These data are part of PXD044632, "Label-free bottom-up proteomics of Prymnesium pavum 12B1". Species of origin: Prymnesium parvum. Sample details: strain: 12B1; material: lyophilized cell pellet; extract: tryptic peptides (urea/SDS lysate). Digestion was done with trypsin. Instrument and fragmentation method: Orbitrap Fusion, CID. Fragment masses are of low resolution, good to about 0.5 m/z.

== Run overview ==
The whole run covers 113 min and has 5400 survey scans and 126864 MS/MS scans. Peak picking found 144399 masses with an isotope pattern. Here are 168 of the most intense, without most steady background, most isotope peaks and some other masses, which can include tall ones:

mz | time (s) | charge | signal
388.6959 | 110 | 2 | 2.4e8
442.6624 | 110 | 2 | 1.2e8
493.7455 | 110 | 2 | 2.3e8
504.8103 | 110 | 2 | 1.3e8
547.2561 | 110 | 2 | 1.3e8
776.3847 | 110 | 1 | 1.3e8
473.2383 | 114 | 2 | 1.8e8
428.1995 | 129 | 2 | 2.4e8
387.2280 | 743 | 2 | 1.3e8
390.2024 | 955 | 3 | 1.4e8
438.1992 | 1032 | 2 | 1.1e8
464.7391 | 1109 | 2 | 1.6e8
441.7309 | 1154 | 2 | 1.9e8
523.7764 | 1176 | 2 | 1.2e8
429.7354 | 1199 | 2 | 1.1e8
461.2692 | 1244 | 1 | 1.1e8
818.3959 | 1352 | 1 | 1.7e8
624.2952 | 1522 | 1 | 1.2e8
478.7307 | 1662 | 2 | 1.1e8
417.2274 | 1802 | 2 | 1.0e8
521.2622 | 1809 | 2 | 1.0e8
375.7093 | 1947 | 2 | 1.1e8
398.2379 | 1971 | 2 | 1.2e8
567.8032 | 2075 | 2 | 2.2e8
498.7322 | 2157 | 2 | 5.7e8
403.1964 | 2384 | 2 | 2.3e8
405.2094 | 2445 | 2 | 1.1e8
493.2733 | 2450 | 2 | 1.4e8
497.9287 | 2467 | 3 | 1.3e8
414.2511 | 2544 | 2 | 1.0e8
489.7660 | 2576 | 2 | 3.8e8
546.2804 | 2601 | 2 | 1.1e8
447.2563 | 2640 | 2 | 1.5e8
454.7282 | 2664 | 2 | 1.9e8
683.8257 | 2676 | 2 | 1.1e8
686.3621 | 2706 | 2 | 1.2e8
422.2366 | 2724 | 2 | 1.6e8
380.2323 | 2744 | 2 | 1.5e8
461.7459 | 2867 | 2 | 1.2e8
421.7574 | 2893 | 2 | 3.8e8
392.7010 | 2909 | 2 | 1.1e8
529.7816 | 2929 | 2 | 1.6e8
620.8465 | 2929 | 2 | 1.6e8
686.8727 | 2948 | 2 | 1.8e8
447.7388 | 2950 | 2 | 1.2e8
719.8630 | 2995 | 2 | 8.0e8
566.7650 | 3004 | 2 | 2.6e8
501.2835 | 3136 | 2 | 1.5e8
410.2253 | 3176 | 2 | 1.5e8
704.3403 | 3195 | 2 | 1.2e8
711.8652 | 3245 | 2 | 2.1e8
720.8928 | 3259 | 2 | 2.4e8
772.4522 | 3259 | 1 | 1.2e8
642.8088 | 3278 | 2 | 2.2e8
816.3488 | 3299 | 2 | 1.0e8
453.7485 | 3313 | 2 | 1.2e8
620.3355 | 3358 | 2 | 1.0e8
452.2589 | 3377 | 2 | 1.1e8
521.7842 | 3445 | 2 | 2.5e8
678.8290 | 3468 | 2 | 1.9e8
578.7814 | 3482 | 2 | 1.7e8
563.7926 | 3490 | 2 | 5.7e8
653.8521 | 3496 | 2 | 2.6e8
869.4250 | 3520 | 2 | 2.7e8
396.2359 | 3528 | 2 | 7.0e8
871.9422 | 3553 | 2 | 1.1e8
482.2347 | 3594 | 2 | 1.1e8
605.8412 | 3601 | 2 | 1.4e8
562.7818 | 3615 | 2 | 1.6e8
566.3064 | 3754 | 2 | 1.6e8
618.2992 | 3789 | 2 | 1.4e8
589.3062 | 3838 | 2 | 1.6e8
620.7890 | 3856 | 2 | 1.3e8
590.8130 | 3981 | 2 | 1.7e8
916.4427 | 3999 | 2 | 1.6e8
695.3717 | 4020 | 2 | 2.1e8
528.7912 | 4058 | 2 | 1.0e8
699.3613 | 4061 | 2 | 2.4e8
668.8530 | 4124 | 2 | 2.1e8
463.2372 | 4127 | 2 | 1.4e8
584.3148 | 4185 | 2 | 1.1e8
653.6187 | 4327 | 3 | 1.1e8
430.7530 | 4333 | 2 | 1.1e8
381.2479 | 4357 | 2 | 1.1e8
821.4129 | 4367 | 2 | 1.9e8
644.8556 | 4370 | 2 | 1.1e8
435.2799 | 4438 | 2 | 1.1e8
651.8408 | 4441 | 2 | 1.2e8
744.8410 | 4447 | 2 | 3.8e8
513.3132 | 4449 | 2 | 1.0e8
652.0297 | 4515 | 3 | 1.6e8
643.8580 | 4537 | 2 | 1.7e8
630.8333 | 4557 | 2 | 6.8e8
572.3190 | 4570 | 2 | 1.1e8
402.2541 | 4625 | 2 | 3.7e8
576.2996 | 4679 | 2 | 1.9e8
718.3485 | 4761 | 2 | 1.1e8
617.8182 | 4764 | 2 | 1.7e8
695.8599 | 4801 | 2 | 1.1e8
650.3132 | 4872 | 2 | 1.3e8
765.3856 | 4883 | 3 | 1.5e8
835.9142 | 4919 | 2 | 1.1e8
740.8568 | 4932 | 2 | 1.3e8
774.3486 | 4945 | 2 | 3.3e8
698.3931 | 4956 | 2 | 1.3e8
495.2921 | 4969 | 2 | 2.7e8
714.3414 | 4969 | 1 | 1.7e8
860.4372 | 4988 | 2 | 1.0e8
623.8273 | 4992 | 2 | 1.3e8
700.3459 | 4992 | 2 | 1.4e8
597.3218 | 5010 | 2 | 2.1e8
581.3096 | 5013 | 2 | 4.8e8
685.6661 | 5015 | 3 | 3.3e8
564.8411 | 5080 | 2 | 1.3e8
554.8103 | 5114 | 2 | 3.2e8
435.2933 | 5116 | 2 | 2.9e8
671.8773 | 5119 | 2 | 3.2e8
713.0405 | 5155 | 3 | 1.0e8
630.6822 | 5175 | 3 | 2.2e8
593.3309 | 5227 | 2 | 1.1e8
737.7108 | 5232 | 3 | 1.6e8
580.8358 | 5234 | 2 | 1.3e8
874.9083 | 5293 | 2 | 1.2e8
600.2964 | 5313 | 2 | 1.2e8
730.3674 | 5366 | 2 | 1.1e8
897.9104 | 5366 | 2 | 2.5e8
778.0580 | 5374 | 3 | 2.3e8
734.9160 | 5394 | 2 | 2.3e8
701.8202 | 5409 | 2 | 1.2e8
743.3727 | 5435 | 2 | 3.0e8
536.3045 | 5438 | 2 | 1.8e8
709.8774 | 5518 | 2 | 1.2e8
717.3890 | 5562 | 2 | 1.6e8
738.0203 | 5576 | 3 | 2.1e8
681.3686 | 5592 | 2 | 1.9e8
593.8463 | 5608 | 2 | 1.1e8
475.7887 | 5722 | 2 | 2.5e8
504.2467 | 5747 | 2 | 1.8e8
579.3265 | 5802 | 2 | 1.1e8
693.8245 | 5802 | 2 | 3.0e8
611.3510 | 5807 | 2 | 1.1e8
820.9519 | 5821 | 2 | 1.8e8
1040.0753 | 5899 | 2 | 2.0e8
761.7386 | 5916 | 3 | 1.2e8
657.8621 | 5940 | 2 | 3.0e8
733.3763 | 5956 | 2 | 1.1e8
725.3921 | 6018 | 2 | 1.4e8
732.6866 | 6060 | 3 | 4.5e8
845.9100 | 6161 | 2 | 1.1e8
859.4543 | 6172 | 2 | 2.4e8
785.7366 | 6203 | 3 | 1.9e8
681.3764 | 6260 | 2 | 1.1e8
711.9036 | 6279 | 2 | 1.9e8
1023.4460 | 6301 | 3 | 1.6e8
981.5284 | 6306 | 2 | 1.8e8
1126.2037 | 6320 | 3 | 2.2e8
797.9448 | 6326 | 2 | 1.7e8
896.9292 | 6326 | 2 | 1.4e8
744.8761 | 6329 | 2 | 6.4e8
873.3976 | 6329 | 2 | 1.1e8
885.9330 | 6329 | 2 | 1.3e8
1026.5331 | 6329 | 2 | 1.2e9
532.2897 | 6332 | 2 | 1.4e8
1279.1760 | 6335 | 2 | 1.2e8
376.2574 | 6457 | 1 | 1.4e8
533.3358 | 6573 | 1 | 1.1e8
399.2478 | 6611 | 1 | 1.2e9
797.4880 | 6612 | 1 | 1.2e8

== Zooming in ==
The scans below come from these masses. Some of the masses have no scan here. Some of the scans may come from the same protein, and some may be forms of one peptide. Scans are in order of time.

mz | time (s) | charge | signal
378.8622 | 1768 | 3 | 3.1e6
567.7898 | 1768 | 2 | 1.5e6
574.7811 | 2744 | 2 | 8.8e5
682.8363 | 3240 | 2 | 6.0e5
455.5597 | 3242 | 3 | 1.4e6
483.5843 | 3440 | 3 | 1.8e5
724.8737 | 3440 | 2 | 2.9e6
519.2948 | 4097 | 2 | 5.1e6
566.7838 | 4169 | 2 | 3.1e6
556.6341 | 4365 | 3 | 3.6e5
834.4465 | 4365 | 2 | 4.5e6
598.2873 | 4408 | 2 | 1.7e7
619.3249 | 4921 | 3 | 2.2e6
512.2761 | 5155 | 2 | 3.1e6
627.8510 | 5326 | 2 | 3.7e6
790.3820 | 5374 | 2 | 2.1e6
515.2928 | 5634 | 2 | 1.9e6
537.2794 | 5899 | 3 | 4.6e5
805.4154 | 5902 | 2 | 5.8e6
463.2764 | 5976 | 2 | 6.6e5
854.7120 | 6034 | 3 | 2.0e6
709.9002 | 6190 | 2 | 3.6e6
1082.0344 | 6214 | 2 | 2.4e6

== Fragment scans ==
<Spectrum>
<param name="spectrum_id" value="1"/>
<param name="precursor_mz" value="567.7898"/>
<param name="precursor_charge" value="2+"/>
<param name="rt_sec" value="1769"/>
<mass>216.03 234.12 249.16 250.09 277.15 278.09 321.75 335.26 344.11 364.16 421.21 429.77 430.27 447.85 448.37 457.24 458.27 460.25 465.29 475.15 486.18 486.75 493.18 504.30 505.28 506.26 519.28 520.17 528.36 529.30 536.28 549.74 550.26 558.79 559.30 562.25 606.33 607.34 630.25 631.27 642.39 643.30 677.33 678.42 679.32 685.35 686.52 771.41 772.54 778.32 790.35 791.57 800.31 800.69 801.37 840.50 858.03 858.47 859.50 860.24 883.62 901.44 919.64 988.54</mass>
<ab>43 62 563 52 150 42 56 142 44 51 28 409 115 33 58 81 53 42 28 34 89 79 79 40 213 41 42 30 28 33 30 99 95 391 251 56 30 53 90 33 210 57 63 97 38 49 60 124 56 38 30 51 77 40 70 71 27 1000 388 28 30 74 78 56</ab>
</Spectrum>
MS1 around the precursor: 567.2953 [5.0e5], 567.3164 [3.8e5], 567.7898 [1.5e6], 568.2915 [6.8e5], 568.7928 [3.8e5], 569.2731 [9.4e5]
Annotated peaks: 234.12 is y2, 335.26 is y3, 448.37 is y4, 505.28 is y5, 642.39 is y6, 771.41 is y7, 858.47 is y8, 429.77 is y8^2, 486.18 is y9^2, 277.15 is b2, 364.16 is b3, 493.18 is b4, 630.25 is b5, 800.31 is b7, 901.44 is b8, 988.54 is b9, 430.27 is y4-H2O, 840.50 is y8-H2O, 475.15 is b4-H2O, 249.16 is a2, 465.29 is a4, 558.79 is prec-H2O^2, 506.26 is y5 13C, 631.27 is b5 13C, 643.30 is y6 13C, 772.54 is y7 13C, 859.50 is y8 13C
Best match: YLSEHGITSK 99%

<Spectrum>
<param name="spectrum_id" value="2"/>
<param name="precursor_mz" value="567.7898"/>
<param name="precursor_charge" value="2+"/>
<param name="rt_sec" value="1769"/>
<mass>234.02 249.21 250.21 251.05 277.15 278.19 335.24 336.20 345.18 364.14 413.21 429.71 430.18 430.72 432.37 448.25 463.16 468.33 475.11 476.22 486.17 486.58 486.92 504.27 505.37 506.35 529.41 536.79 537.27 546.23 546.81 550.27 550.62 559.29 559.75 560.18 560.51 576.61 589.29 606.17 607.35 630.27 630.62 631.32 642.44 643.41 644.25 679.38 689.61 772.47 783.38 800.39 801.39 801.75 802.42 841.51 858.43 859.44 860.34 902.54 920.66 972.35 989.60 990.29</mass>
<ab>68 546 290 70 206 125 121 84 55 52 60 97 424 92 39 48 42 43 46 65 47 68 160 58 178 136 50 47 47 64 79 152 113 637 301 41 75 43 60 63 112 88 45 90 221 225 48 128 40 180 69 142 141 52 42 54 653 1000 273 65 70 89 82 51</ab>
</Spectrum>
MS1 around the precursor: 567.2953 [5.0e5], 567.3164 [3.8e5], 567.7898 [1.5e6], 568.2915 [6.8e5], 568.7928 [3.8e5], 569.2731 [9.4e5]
The same precursor as scan 1 and at about the same time. Recurring here: that scan's b5, b7, y3, y4, y5, y6, y8 and y8^2.
Annotated peaks: 335.24 is y3, 448.25 is y4, 505.37 is y5, 642.44 is y6, 858.43 is y8, 430.18 is y8^2, 277.15 is b2, 364.14 is b3, 630.27 is b5, 800.39 is b7, 841.51 is y8-NH3, 249.21 is a2, 772.47 is a7, 559.29 is prec-H2O^2, 559.75 is prec-NH3^2
Best match: YLSEHGITSK 99%

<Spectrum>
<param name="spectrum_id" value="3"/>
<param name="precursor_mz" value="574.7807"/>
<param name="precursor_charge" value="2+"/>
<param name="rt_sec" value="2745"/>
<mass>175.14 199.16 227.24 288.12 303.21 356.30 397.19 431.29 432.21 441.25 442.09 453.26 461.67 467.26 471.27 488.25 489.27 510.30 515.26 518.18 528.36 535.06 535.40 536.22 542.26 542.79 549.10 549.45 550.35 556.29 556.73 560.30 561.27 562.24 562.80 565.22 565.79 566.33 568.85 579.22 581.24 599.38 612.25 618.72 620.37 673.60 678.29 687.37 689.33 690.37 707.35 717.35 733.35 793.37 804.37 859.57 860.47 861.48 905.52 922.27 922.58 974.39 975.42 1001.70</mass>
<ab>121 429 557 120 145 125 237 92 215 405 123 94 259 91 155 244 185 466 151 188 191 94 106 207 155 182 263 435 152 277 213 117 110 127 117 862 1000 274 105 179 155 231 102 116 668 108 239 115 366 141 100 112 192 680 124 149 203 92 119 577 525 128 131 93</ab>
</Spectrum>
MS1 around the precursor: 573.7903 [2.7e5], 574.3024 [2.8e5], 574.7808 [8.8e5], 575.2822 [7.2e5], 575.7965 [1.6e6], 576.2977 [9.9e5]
Annotated peaks: 175.14 is y1, 303.21 is y2, 432.21 is y3, 579.22 is y4, 678.29 is y5, 793.37 is y6, 397.19 is y6^2, 922.27 is y7, 461.67 is y7^2, 227.24 is b2, 356.30 is b3, 471.27 is b4, 717.35 is b6, 974.39 is b8, 562.24 is y4-NH3, 453.26 is b4-H2O, 199.16 is a2, 565.79 is prec-H2O^2
Best match: LLEDVM(+15.99)EQR 99%

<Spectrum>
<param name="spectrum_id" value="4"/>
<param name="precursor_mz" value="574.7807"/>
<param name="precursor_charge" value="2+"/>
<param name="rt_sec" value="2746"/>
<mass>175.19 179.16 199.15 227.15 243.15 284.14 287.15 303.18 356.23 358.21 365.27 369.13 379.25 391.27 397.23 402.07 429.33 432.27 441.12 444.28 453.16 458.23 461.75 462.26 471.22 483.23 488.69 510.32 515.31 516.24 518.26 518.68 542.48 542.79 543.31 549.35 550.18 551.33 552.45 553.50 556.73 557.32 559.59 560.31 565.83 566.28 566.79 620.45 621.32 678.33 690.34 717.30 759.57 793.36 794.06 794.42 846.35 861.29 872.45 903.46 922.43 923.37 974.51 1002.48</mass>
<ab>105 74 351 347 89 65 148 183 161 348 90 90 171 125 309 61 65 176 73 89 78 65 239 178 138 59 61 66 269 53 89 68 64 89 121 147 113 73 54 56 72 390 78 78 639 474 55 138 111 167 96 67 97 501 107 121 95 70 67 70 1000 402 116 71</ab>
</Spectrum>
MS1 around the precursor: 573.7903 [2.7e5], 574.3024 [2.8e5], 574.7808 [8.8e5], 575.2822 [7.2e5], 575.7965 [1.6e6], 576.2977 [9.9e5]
The same precursor as scan 3 and at about the same time. The peaks in common include that scan's y1, y2, y3, y5, y6, y6^2, y7 and y7^2.
Annotated peaks: 175.19 is y1, 303.18 is y2, 432.27 is y3, 678.33 is y5, 793.36 is y6, 397.23 is y6^2, 922.43 is y7, 461.75 is y7^2, 518.26 is y8^2, 227.15 is b2, 356.23 is b3, 471.22 is b4, 717.30 is b6, 846.35 is b7, 974.51 is b8, 199.15 is a2, 565.83 is prec-H2O^2, 923.37 is y7 13C
Best match: LLEDVM(+15.99)EQR 99%

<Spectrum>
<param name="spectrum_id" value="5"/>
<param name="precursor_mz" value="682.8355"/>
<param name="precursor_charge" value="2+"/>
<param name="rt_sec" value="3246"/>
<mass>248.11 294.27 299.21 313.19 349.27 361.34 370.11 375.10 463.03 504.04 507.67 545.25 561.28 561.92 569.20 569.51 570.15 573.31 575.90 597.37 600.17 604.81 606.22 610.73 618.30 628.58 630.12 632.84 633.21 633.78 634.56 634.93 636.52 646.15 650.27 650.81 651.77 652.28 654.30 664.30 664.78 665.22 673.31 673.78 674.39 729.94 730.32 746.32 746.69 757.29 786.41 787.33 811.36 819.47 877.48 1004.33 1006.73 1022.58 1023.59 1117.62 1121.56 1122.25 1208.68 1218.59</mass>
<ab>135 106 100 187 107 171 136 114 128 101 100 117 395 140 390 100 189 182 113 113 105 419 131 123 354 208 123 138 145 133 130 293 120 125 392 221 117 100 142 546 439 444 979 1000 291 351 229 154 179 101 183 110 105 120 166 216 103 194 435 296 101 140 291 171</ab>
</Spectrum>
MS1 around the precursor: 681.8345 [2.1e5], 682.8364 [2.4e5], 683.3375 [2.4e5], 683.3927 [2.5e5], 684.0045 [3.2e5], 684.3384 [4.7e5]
Annotated peaks: 248.11 is y2, 361.34 is y3, 618.30 is y5, 746.32 is y6, 877.48 is y7, 1006.73 is y8, 504.04 is y8^2, 1121.56 is y9, 561.28 is y9^2, 1208.68 is y10, 604.81 is y10^2, 654.30 is y11^2, 1004.33 is b9, 1117.62 is b10, 1218.59 is b11, 730.32 is b7-NH3, 673.78 is prec-H2O^2
Best match: GVSDEMKQELTK 99%

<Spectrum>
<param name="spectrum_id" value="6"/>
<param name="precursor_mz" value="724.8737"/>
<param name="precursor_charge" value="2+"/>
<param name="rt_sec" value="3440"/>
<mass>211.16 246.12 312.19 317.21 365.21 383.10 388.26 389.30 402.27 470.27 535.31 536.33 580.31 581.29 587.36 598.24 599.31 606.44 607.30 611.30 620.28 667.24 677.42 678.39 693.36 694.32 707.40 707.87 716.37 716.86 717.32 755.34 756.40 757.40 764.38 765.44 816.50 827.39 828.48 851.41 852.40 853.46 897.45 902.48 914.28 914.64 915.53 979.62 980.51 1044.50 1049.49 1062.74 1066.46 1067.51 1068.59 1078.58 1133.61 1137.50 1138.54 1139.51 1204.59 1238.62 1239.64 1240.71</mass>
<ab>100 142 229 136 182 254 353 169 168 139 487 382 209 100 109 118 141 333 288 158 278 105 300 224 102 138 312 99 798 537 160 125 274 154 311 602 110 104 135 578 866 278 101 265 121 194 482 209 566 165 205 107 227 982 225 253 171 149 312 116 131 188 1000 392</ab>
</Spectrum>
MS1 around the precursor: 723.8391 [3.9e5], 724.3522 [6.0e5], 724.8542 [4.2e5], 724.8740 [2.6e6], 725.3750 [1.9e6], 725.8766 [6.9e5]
Annotated peaks: 246.12 is y2, 317.21 is y3, 388.26 is y4, 535.31 is y5, 606.44 is y6, 677.42 is y7, 764.38 is y8, 851.41 is y9, 979.62 is y10, 1066.46 is y11, 1137.50 is y12, 1238.62 is y13, 211.16 is b2, 312.19 is b3, 470.27 is b5, 598.24 is b6, 1049.49 is y11-NH3, 365.21 is b4-H2O, 580.31 is b6-H2O, 755.34 is b8-NH3, 897.45 is b10-NH3, 1044.50 is b11-NH3, 383.10 is b4 or y8^2, 716.37 is prec-H2O^2, 716.86 is prec-NH3^2
Best match: PITASQSSAAFAAAR 99%

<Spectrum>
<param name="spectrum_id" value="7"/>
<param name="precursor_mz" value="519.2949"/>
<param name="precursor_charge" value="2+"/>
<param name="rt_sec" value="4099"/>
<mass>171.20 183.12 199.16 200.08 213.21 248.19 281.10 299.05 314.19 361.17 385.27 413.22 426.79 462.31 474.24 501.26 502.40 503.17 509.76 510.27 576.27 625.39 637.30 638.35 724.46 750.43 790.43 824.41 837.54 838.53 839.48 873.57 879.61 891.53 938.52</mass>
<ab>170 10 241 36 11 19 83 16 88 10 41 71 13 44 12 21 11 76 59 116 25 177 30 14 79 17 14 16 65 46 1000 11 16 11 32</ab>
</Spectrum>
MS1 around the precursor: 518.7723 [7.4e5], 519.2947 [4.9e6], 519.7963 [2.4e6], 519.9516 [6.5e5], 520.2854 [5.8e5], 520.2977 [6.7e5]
Annotated peaks: 248.19 is y2, 462.31 is y4, 625.39 is y5, 724.46 is y6, 839.48 is y7, 938.52 is y8, 199.16 is b2, 314.19 is b3, 413.22 is b4, 576.27 is b5, 790.43 is b7, 891.53 is b8, 171.20 is a2, 385.27 is a4, 510.27 is prec-H2O^2
Best match: VVDVYTLTK 99%

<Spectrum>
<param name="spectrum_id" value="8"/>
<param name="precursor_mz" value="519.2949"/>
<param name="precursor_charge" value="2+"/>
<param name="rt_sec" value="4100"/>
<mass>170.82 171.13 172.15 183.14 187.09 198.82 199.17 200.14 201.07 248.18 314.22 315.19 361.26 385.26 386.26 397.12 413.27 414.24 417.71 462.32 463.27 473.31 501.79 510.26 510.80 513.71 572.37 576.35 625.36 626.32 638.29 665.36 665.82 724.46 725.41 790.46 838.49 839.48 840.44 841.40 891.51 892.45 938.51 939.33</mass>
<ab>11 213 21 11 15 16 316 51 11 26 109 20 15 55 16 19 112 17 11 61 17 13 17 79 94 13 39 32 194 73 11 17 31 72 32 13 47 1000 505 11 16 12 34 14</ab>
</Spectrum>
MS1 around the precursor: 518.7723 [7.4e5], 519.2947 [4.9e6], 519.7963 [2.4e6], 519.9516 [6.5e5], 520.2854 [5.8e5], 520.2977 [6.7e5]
Same precursor as scan 7 and at about the same time. Shared peaks include that scan's b7, b8, y2, y4, y5, y6, y7 and y8.
Annotated peaks: 248.18 is y2, 361.26 is y3, 462.32 is y4, 625.36 is y5, 724.46 is y6, 839.48 is y7, 938.51 is y8, 199.17 is b2, 314.22 is b3, 413.27 is b4, 576.35 is b5, 790.46 is b7, 891.51 is b8, 171.13 is a2, 385.26 is a4, 510.26 is prec-H2O^2, 414.24 is b4 13C, 463.27 is y4 13C, 626.32 is y5 13C, 725.41 is y6 13C, 840.44 is y7 13C, 939.33 is y8 13C
Best match: VVDVYTLTK 99%

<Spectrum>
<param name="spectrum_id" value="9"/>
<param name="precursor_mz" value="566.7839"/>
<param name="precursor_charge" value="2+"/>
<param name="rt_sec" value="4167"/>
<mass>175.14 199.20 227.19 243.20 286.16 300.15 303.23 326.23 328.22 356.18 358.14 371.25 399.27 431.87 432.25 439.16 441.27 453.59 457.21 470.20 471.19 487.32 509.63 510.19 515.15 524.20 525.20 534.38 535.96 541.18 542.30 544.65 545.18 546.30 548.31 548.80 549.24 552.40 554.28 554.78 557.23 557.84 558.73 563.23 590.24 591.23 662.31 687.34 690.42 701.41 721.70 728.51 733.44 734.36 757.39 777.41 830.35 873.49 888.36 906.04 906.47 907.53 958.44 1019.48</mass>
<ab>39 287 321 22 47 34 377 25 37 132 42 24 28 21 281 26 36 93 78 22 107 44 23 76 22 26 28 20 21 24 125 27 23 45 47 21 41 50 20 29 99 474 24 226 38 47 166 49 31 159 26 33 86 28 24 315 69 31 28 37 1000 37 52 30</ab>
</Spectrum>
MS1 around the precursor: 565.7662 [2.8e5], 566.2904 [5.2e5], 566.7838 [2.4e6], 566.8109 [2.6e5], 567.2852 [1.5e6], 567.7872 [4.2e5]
Relative to scan 3, this peptide measures about 15.99 Da lighter. Recurring here: scan 3's b2, b3, b4, y1, y2 and y3. Shifted by that mass: that scan's b6 to 701.41, b8 to 958.44, y4 to 563.23, y5 to 662.31, y6 to 777.41.
Annotated peaks: 175.14 is y1, 303.23 is y2, 432.25 is y3, 563.23 is y4, 662.31 is y5, 777.41 is y6, 906.47 is y7, 453.59 is y7^2, 1019.48 is y8, 510.19 is y8^2, 227.19 is b2, 356.18 is b3, 471.19 is b4, 701.41 is b6, 830.35 is b7, 958.44 is b8, 286.16 is y2-NH3, 545.18 is y4-H2O, 546.30 is y4-NH3, 888.36 is y7-H2O, 552.40 is b5-H2O, 199.20 is a2, 328.22 is a3, 542.30 is a5, 557.84 is prec-H2O^2, 907.53 is y7 13C
Best match: LLEDVMEQR 99%

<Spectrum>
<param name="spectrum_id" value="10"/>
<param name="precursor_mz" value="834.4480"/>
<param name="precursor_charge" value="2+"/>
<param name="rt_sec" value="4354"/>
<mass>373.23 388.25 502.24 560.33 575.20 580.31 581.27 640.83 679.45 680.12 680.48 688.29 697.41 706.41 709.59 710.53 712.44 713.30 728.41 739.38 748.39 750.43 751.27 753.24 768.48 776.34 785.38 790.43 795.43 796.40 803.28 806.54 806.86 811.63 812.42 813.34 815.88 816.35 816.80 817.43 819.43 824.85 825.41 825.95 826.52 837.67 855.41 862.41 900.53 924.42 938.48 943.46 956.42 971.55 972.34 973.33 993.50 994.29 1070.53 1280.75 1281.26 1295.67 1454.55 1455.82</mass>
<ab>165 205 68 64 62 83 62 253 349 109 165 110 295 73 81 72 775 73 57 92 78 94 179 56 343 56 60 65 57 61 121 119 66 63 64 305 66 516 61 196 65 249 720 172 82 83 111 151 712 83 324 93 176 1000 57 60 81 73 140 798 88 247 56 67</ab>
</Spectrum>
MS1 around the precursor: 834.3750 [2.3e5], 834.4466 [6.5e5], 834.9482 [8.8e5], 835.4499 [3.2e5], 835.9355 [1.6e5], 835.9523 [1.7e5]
Annotated peaks: 373.23 is y3, 502.24 is y4, 712.44 is y6, 813.34 is y7, 900.53 is y8, 971.55 is y9, 1070.53 is y10, 1280.75 is y12, 640.83 is y12^2, 748.39 is y14^2, 388.25 is b4, 697.41 is b7, 768.48 is b8, 855.41 is b9, 956.42 is b10, 1295.67 is b13, 795.43 is y7-H2O, 796.40 is y7-NH3, 739.38 is y14-H2O^2, 580.31 is b6-H2O, 679.45 is b7-H2O, 750.43 is b8-H2O, 938.48 is b10-H2O, 825.41 is prec-H2O^2, 713.30 is y6 13C
Best match: ATNTPLVASTPLETPR 99%

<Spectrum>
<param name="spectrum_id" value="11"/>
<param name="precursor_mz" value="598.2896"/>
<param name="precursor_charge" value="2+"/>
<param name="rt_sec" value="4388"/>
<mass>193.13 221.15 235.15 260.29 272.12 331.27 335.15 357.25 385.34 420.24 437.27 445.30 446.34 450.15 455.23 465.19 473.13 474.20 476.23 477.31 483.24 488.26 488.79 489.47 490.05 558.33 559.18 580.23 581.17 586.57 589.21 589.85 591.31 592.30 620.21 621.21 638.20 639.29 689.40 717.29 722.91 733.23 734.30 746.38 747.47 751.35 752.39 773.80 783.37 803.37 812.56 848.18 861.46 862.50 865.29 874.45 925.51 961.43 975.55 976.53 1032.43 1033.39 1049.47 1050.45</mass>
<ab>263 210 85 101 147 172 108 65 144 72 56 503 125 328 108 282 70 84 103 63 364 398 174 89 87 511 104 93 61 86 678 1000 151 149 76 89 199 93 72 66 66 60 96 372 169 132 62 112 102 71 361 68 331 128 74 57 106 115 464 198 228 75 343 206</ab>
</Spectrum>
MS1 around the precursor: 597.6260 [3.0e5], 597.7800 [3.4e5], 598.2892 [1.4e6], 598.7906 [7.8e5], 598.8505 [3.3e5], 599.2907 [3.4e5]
Annotated peaks: 260.29 is y2, 331.27 is y3, 445.30 is y4, 558.33 is y5, 689.40 is y6, 746.38 is y7, 861.46 is y8, 975.55 is y9, 488.26 is y9^2, 221.15 is b2, 335.15 is b3, 450.15 is b4, 638.20 is b6, 751.35 is b7, 865.29 is b8, 1049.47 is b10, 620.21 is b6-H2O, 621.21 is b6-NH3, 733.23 is b7-H2O, 734.30 is b7-NH3, 848.18 is b8-NH3, 1032.43 is b10-NH3, 193.13 is a2, 589.21 is prec-H2O^2, 446.34 is y4 13C, 559.18 is y5 13C, 639.29 is b6 13C, 747.47 is y7 13C, 752.39 is b7 13C, 862.50 is y8 13C, 976.53 is y9 13C, 1033.39 is b10-NH3 13C, 1050.45 is b10 13C
Best match: GYNDGMLNAIK 99%

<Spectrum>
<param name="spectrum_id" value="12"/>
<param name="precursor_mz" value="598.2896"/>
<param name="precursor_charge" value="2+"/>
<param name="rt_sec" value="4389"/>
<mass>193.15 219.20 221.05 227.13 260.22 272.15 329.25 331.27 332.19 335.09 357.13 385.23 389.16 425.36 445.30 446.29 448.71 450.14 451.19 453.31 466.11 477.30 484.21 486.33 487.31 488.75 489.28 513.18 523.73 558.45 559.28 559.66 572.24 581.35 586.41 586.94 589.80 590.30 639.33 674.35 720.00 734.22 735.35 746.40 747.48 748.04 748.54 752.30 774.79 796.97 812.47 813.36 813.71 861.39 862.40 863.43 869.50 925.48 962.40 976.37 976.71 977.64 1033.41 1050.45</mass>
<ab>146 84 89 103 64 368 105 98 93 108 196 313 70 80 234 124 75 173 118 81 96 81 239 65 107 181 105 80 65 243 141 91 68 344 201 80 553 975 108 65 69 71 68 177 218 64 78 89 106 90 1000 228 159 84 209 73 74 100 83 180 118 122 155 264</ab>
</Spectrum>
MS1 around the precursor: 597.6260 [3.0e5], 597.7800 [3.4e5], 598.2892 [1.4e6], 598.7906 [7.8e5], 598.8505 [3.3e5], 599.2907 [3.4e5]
Same precursor as scan 11 and at about the same time. The peaks in common include that scan's b3, b4, y2, y3, y4, y5, y7 and y8.
Annotated peaks: 260.22 is y2, 331.27 is y3, 445.30 is y4, 558.45 is y5, 746.40 is y7, 861.39 is y8, 221.05 is b2, 335.09 is b3, 450.14 is b4, 489.28 is b5-H2O, 734.22 is b7-NH3, 193.15 is a2
Best match: GYNDGMLNAIK 99%

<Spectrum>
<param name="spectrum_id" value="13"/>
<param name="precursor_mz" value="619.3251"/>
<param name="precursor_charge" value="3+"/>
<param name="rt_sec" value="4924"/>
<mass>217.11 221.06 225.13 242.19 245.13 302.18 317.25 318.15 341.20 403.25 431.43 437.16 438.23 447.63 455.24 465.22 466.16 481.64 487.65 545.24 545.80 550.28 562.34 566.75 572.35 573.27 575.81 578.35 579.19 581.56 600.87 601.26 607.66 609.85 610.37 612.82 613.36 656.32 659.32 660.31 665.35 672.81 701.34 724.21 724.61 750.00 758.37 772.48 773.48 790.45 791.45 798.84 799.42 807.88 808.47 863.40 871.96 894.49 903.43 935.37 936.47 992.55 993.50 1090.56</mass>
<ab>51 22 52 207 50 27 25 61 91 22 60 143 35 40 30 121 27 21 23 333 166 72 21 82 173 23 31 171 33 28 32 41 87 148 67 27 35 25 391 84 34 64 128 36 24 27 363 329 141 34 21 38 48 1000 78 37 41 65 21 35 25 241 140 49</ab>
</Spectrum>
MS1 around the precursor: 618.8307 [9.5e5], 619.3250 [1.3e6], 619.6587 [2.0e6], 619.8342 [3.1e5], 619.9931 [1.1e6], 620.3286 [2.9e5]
Annotated peaks: 894.49 is y7, 566.75 is y9^2, 672.81 is y11^2, 701.34 is y12^2, 758.37 is y13^2, 807.88 is y14^2, 871.96 is y15^2, 341.20 is b3, 455.24 is b4, 724.21 is b7, 225.13 is b2-NH3, 437.16 is b4-H2O, 242.19 is b2 or y2-H2O
Best match: IQVNGPDTHPVYQFLK 99%

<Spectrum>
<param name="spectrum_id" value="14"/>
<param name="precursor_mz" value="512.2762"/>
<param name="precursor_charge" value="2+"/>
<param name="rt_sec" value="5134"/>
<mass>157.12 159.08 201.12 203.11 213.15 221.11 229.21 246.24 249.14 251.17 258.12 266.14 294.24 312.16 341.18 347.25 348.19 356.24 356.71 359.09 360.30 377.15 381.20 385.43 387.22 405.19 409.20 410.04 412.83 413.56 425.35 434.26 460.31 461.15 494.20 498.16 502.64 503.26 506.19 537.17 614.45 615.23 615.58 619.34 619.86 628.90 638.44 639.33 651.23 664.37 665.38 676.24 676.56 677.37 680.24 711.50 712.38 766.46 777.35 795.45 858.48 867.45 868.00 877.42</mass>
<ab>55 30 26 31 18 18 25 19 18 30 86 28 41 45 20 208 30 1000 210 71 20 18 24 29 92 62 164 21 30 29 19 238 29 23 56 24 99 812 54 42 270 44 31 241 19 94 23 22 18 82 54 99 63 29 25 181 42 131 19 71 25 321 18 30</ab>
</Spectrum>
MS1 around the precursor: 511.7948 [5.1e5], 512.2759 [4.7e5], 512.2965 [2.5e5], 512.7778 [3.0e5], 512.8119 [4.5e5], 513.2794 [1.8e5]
Annotated peaks: 619.34 is y5, 766.46 is y6, 867.45 is y7, 434.26 is y7^2, 157.12 is b2, 258.12 is b3, 877.42 is b8, 387.22 is b4-H2O, 503.26 is prec-H2O^2
Best match: GVTFPVFEK 95%

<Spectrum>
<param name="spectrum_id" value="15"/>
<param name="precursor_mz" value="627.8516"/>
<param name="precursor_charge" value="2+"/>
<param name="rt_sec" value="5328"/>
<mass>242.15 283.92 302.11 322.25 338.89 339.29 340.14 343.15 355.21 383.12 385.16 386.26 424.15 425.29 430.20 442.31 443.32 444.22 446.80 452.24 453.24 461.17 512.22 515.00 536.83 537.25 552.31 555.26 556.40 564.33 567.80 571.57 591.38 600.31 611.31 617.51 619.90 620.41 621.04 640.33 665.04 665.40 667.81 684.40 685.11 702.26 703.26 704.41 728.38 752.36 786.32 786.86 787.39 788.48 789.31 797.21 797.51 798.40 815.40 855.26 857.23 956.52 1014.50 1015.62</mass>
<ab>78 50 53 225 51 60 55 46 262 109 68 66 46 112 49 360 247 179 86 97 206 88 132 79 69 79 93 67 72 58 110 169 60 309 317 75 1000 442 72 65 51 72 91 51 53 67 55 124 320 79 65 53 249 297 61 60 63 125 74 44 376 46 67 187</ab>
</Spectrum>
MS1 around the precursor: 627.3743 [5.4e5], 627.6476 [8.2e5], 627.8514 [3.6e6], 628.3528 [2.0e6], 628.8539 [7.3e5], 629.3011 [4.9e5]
Annotated peaks: none made
Best match: not identified

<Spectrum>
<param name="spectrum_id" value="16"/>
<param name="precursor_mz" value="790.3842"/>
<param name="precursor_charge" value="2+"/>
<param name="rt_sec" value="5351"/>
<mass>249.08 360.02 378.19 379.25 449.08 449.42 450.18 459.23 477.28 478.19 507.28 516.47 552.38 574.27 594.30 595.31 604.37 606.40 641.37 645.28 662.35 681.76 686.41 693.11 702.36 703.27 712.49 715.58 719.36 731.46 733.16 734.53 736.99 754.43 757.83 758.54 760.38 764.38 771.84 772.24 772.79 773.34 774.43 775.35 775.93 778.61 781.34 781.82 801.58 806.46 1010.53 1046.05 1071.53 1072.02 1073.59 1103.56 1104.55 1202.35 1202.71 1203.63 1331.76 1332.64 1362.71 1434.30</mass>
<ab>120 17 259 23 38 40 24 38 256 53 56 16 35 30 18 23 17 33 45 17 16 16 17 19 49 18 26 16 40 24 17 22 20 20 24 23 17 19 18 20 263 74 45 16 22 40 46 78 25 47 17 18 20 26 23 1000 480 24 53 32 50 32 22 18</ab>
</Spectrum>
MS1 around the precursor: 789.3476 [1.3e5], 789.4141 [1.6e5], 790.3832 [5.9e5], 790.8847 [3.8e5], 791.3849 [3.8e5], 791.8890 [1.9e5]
Annotated peaks: 507.28 is y4, 606.40 is y5, 719.36 is y6, 806.46 is y7, 1103.56 is y10, 552.38 is y10^2, 1202.71 is y11, 1331.76 is y12, 249.08 is b2, 378.19 is b3, 477.28 is b4, 574.27 is b5, 774.43 is b7, 1073.59 is b10, 1362.71 is b12, 702.36 is y6-NH3, 459.23 is b4-H2O, 449.42 is a4, 781.34 is prec-H2O^2, 379.25 is b3 13C, 478.19 is b4 13C, 703.27 is y6-NH3 13C, 775.35 is b7 13C, 1104.55 is y10 13C, 1203.63 is y11 13C, 1332.64 is y12 13C
Best match: TFEVPAESLVC(+57.02)EAK 99%

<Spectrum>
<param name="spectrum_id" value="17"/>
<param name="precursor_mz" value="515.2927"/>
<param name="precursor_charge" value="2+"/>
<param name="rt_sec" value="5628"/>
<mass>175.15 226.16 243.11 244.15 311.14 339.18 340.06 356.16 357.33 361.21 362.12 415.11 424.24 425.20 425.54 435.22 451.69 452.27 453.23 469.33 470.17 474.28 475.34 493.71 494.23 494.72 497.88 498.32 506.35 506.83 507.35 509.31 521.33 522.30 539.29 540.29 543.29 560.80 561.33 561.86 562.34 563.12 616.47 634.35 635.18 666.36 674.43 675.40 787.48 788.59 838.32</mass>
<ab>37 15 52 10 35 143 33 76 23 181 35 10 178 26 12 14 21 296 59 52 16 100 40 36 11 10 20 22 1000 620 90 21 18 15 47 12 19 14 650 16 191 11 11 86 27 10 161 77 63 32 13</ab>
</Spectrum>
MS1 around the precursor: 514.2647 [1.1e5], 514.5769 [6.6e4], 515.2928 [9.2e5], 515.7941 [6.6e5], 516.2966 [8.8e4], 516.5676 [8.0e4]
Annotated peaks: 175.15 is y1, 361.21 is y2, 474.28 is y3, 561.33 is y4, 674.43 is y5, 787.48 is y6, 243.11 is b2, 356.16 is b3, 469.33 is b4, 339.18 is b3-NH3, 452.27 is b4-NH3, 539.29 is b5-NH3, 506.35 is prec-H2O^2, 357.33 is b3 13C, 362.12 is y2 13C, 453.23 is b4-NH3 13C, 470.17 is b4 13C, 475.34 is y3 13C, 540.29 is b5-NH3 13C, 675.40 is y5 13C, 788.59 is y6 13C
Best match: QNLISLWR 99%

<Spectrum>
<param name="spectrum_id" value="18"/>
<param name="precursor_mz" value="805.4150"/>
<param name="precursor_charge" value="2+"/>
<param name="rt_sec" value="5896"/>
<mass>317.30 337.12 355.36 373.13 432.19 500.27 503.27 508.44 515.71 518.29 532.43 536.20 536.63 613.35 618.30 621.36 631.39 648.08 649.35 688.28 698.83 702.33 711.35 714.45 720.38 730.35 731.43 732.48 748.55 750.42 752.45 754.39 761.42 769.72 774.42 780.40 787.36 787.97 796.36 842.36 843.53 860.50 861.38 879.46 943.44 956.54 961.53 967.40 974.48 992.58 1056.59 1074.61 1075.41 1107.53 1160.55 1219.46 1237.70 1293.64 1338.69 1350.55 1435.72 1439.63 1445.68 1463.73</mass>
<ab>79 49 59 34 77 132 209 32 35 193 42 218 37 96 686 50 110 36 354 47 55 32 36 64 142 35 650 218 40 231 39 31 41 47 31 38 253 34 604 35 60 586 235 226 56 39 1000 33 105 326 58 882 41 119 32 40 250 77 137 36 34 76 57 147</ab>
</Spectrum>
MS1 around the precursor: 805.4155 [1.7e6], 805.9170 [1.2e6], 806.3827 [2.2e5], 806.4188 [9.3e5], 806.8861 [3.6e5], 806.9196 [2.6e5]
Annotated peaks: 317.30 is y3, 432.19 is y4, 503.27 is y5, 618.30 is y6, 731.43 is y7, 860.50 is y8, 961.53 is y9, 1074.61 is y10, 1237.70 is y11, 1338.69 is y12, 720.38 is y13^2, 373.13 is b4, 536.20 is b5, 649.35 is b6, 750.42 is b7, 879.46 is b8, 992.58 is b9, 1107.53 is b10, 1293.64 is b12, 1350.55 is b13, 1463.73 is b14, 714.45 is y7-NH3, 842.36 is y8-H2O, 943.44 is y9-H2O, 1056.59 is y10-H2O, 518.29 is b5-H2O, 631.39 is b6-H2O, 974.48 is b9-H2O, 1160.55 is b11-H2O, 1445.68 is b14-H2O, 508.44 is a5, 621.36 is a6, 1435.72 is a14, 796.36 is prec-H2O^2, 732.48 is y7 13C, 861.38 is y8 13C
Best match: AVTTYLTELDADGLK 99%

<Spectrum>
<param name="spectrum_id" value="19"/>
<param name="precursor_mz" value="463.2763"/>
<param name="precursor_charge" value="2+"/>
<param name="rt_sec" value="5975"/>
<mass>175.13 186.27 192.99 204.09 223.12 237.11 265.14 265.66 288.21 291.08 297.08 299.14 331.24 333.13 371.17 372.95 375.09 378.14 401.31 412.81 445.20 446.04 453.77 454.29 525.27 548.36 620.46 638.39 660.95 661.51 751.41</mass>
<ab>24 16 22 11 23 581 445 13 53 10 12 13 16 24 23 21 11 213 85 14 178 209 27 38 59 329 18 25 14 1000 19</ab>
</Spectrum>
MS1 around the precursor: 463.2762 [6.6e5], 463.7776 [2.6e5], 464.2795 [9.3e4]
Annotated peaks: 175.13 is y1, 288.21 is y2, 401.31 is y3, 548.36 is y4, 661.51 is y5, 265.14 is b2, 378.14 is b3, 525.27 is b4, 638.39 is b5, 751.41 is b6, 237.11 is a2, 454.29 is prec-H2O^2
Best match: TYLFLLR 99%

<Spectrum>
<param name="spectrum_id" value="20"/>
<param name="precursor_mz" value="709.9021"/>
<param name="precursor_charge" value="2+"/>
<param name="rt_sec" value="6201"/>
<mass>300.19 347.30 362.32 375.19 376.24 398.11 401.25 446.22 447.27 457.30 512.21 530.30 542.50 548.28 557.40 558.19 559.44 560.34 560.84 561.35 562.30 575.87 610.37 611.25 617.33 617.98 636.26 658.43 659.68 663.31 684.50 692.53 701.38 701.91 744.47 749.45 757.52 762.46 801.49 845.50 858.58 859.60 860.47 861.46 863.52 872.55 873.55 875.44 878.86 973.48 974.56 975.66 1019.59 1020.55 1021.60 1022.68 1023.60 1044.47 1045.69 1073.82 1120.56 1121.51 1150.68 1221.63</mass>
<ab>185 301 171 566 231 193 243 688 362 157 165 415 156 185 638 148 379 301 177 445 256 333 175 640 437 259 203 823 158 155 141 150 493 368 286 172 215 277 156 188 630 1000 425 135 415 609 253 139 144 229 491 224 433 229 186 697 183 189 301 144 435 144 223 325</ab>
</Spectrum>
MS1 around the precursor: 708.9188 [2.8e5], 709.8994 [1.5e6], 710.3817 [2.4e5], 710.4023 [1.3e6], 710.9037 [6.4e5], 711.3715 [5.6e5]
Annotated peaks: 375.19 is y3, 446.22 is y4, 559.44 is y5, 801.49 is y7, 401.25 is y7^2, 858.58 is y8, 611.25 is y11^2, 398.11 is b4, 561.35 is b5, 973.48 is b9, 1044.47 is b10
Best match: VVAQYGELLASLR 99%

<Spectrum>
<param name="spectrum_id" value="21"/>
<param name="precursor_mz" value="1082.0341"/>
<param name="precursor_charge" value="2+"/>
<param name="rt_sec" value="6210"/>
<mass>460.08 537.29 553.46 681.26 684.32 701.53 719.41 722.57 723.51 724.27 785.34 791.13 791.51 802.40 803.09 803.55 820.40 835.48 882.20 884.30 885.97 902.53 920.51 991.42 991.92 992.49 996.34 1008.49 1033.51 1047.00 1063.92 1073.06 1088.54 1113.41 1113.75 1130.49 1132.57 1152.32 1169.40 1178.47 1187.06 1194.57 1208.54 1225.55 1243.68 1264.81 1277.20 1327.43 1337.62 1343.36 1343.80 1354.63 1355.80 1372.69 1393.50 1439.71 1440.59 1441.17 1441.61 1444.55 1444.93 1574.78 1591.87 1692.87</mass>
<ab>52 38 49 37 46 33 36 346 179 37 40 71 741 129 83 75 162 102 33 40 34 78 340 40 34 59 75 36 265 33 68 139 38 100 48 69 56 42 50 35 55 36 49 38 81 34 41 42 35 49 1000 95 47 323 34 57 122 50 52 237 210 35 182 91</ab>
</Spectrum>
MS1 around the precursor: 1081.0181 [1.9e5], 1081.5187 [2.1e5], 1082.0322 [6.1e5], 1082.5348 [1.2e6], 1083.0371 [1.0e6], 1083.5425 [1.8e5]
Annotated peaks: 791.51 is y7, 920.51 is y8, 1033.51 is y9, 1132.57 is y10, 1343.80 is y12, 1444.93 is y13, 722.57 is y13^2, 1591.87 is y14, 1692.87 is y15, 719.41 is b6, 820.40 is b7, 1130.49 is b10, 1243.68 is b11, 1372.69 is b12, 1574.78 is y14-NH3, 802.40 is b7-H2O, 1113.41 is b10-NH3, 1225.55 is b11-H2O, 1354.63 is b12-H2O, 1073.06 is prec-H2O^2
Best match: QNVETFTPNVIEPSFGIDR 99%

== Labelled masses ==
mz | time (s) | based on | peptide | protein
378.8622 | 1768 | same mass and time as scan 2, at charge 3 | YLSEHGITSK | glycine--tRNA ligase (A0AB34JPR1)
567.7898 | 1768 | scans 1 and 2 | YLSEHGITSK | glycine--tRNA ligase (A0AB34JPR1)
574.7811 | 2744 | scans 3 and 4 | LLEDVM(+15.99)EQR | glycine--tRNA ligase (A0AB34JPR1)
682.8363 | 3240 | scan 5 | GVSDEMKQELTK | glycine--tRNA ligase (A0AB34JPR1)
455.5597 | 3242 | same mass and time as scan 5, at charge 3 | GVSDEMKQELTK | glycine--tRNA ligase (A0AB34JPR1)
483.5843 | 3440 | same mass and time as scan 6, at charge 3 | PITASQSSAAFAAAR | glycine--tRNA ligase (A0AB34JPR1)
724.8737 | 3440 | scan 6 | PITASQSSAAFAAAR | glycine--tRNA ligase (A0AB34JPR1)
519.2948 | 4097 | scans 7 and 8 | VVDVYTLTK | glycine--tRNA ligase (A0AB34JPR1)
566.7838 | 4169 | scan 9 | LLEDVMEQR | glycine--tRNA ligase (A0AB34JPR1)
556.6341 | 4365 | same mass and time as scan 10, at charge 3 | ATNTPLVASTPLETPR | glycine--tRNA ligase (A0AB34JPR1)
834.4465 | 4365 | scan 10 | ATNTPLVASTPLETPR | glycine--tRNA ligase (A0AB34JPR1)
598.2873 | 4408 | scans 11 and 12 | GYNDGMLNAIK | Glutathione peroxidase (A0AB34ICM8)
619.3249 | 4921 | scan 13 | IQVNGPDTHPVYQFLK | Glutathione peroxidase (A0AB34ICM8)
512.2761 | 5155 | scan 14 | GVTFPVFEK | Glutathione peroxidase (A0AB34ICM8)
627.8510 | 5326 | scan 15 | unknown | -
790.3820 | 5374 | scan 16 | TFEVPAESLVC(+57.02)EAK | glycine--tRNA ligase (A0AB34JPR1)
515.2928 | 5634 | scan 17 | QNLISLWR | glycine--tRNA ligase (A0AB34JPR1)
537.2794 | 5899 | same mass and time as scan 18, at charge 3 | AVTTYLTELDADGLK | glycine--tRNA ligase (A0AB34JPR1)
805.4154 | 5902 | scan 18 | AVTTYLTELDADGLK | glycine--tRNA ligase (A0AB34JPR1)
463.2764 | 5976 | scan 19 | TYLFLLR | glycine--tRNA ligase (A0AB34JPR1)
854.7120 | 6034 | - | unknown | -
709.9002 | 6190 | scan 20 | VVAQYGELLASLR | glycine--tRNA ligase (A0AB34JPR1)
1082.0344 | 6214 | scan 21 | QNVETFTPNVIEPSFGIDR | glycine--tRNA ligase (A0AB34JPR1)

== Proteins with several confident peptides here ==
- Scans 1, 2, 3, 4, 5, 6, 7, 8, 9, 10, 16, 17, 18, 19, 20 and 21: 12 peptides of glycine--tRNA ligase (AB1Y20_018884, A0AB34JPR1). These scans cover residues 2-16, 54-61, 113-121, 126-137, 309-315, 371-395, 411-425, 445-458, 462-480, 542-554 and 669-678 of its 704 residues.
- Scans 11, 12, 13 and 14: 3 peptides of Glutathione peroxidase (AB1Y20_016404, A0AB34ICM8). These scans cover residues 116-151 of its 196 residues.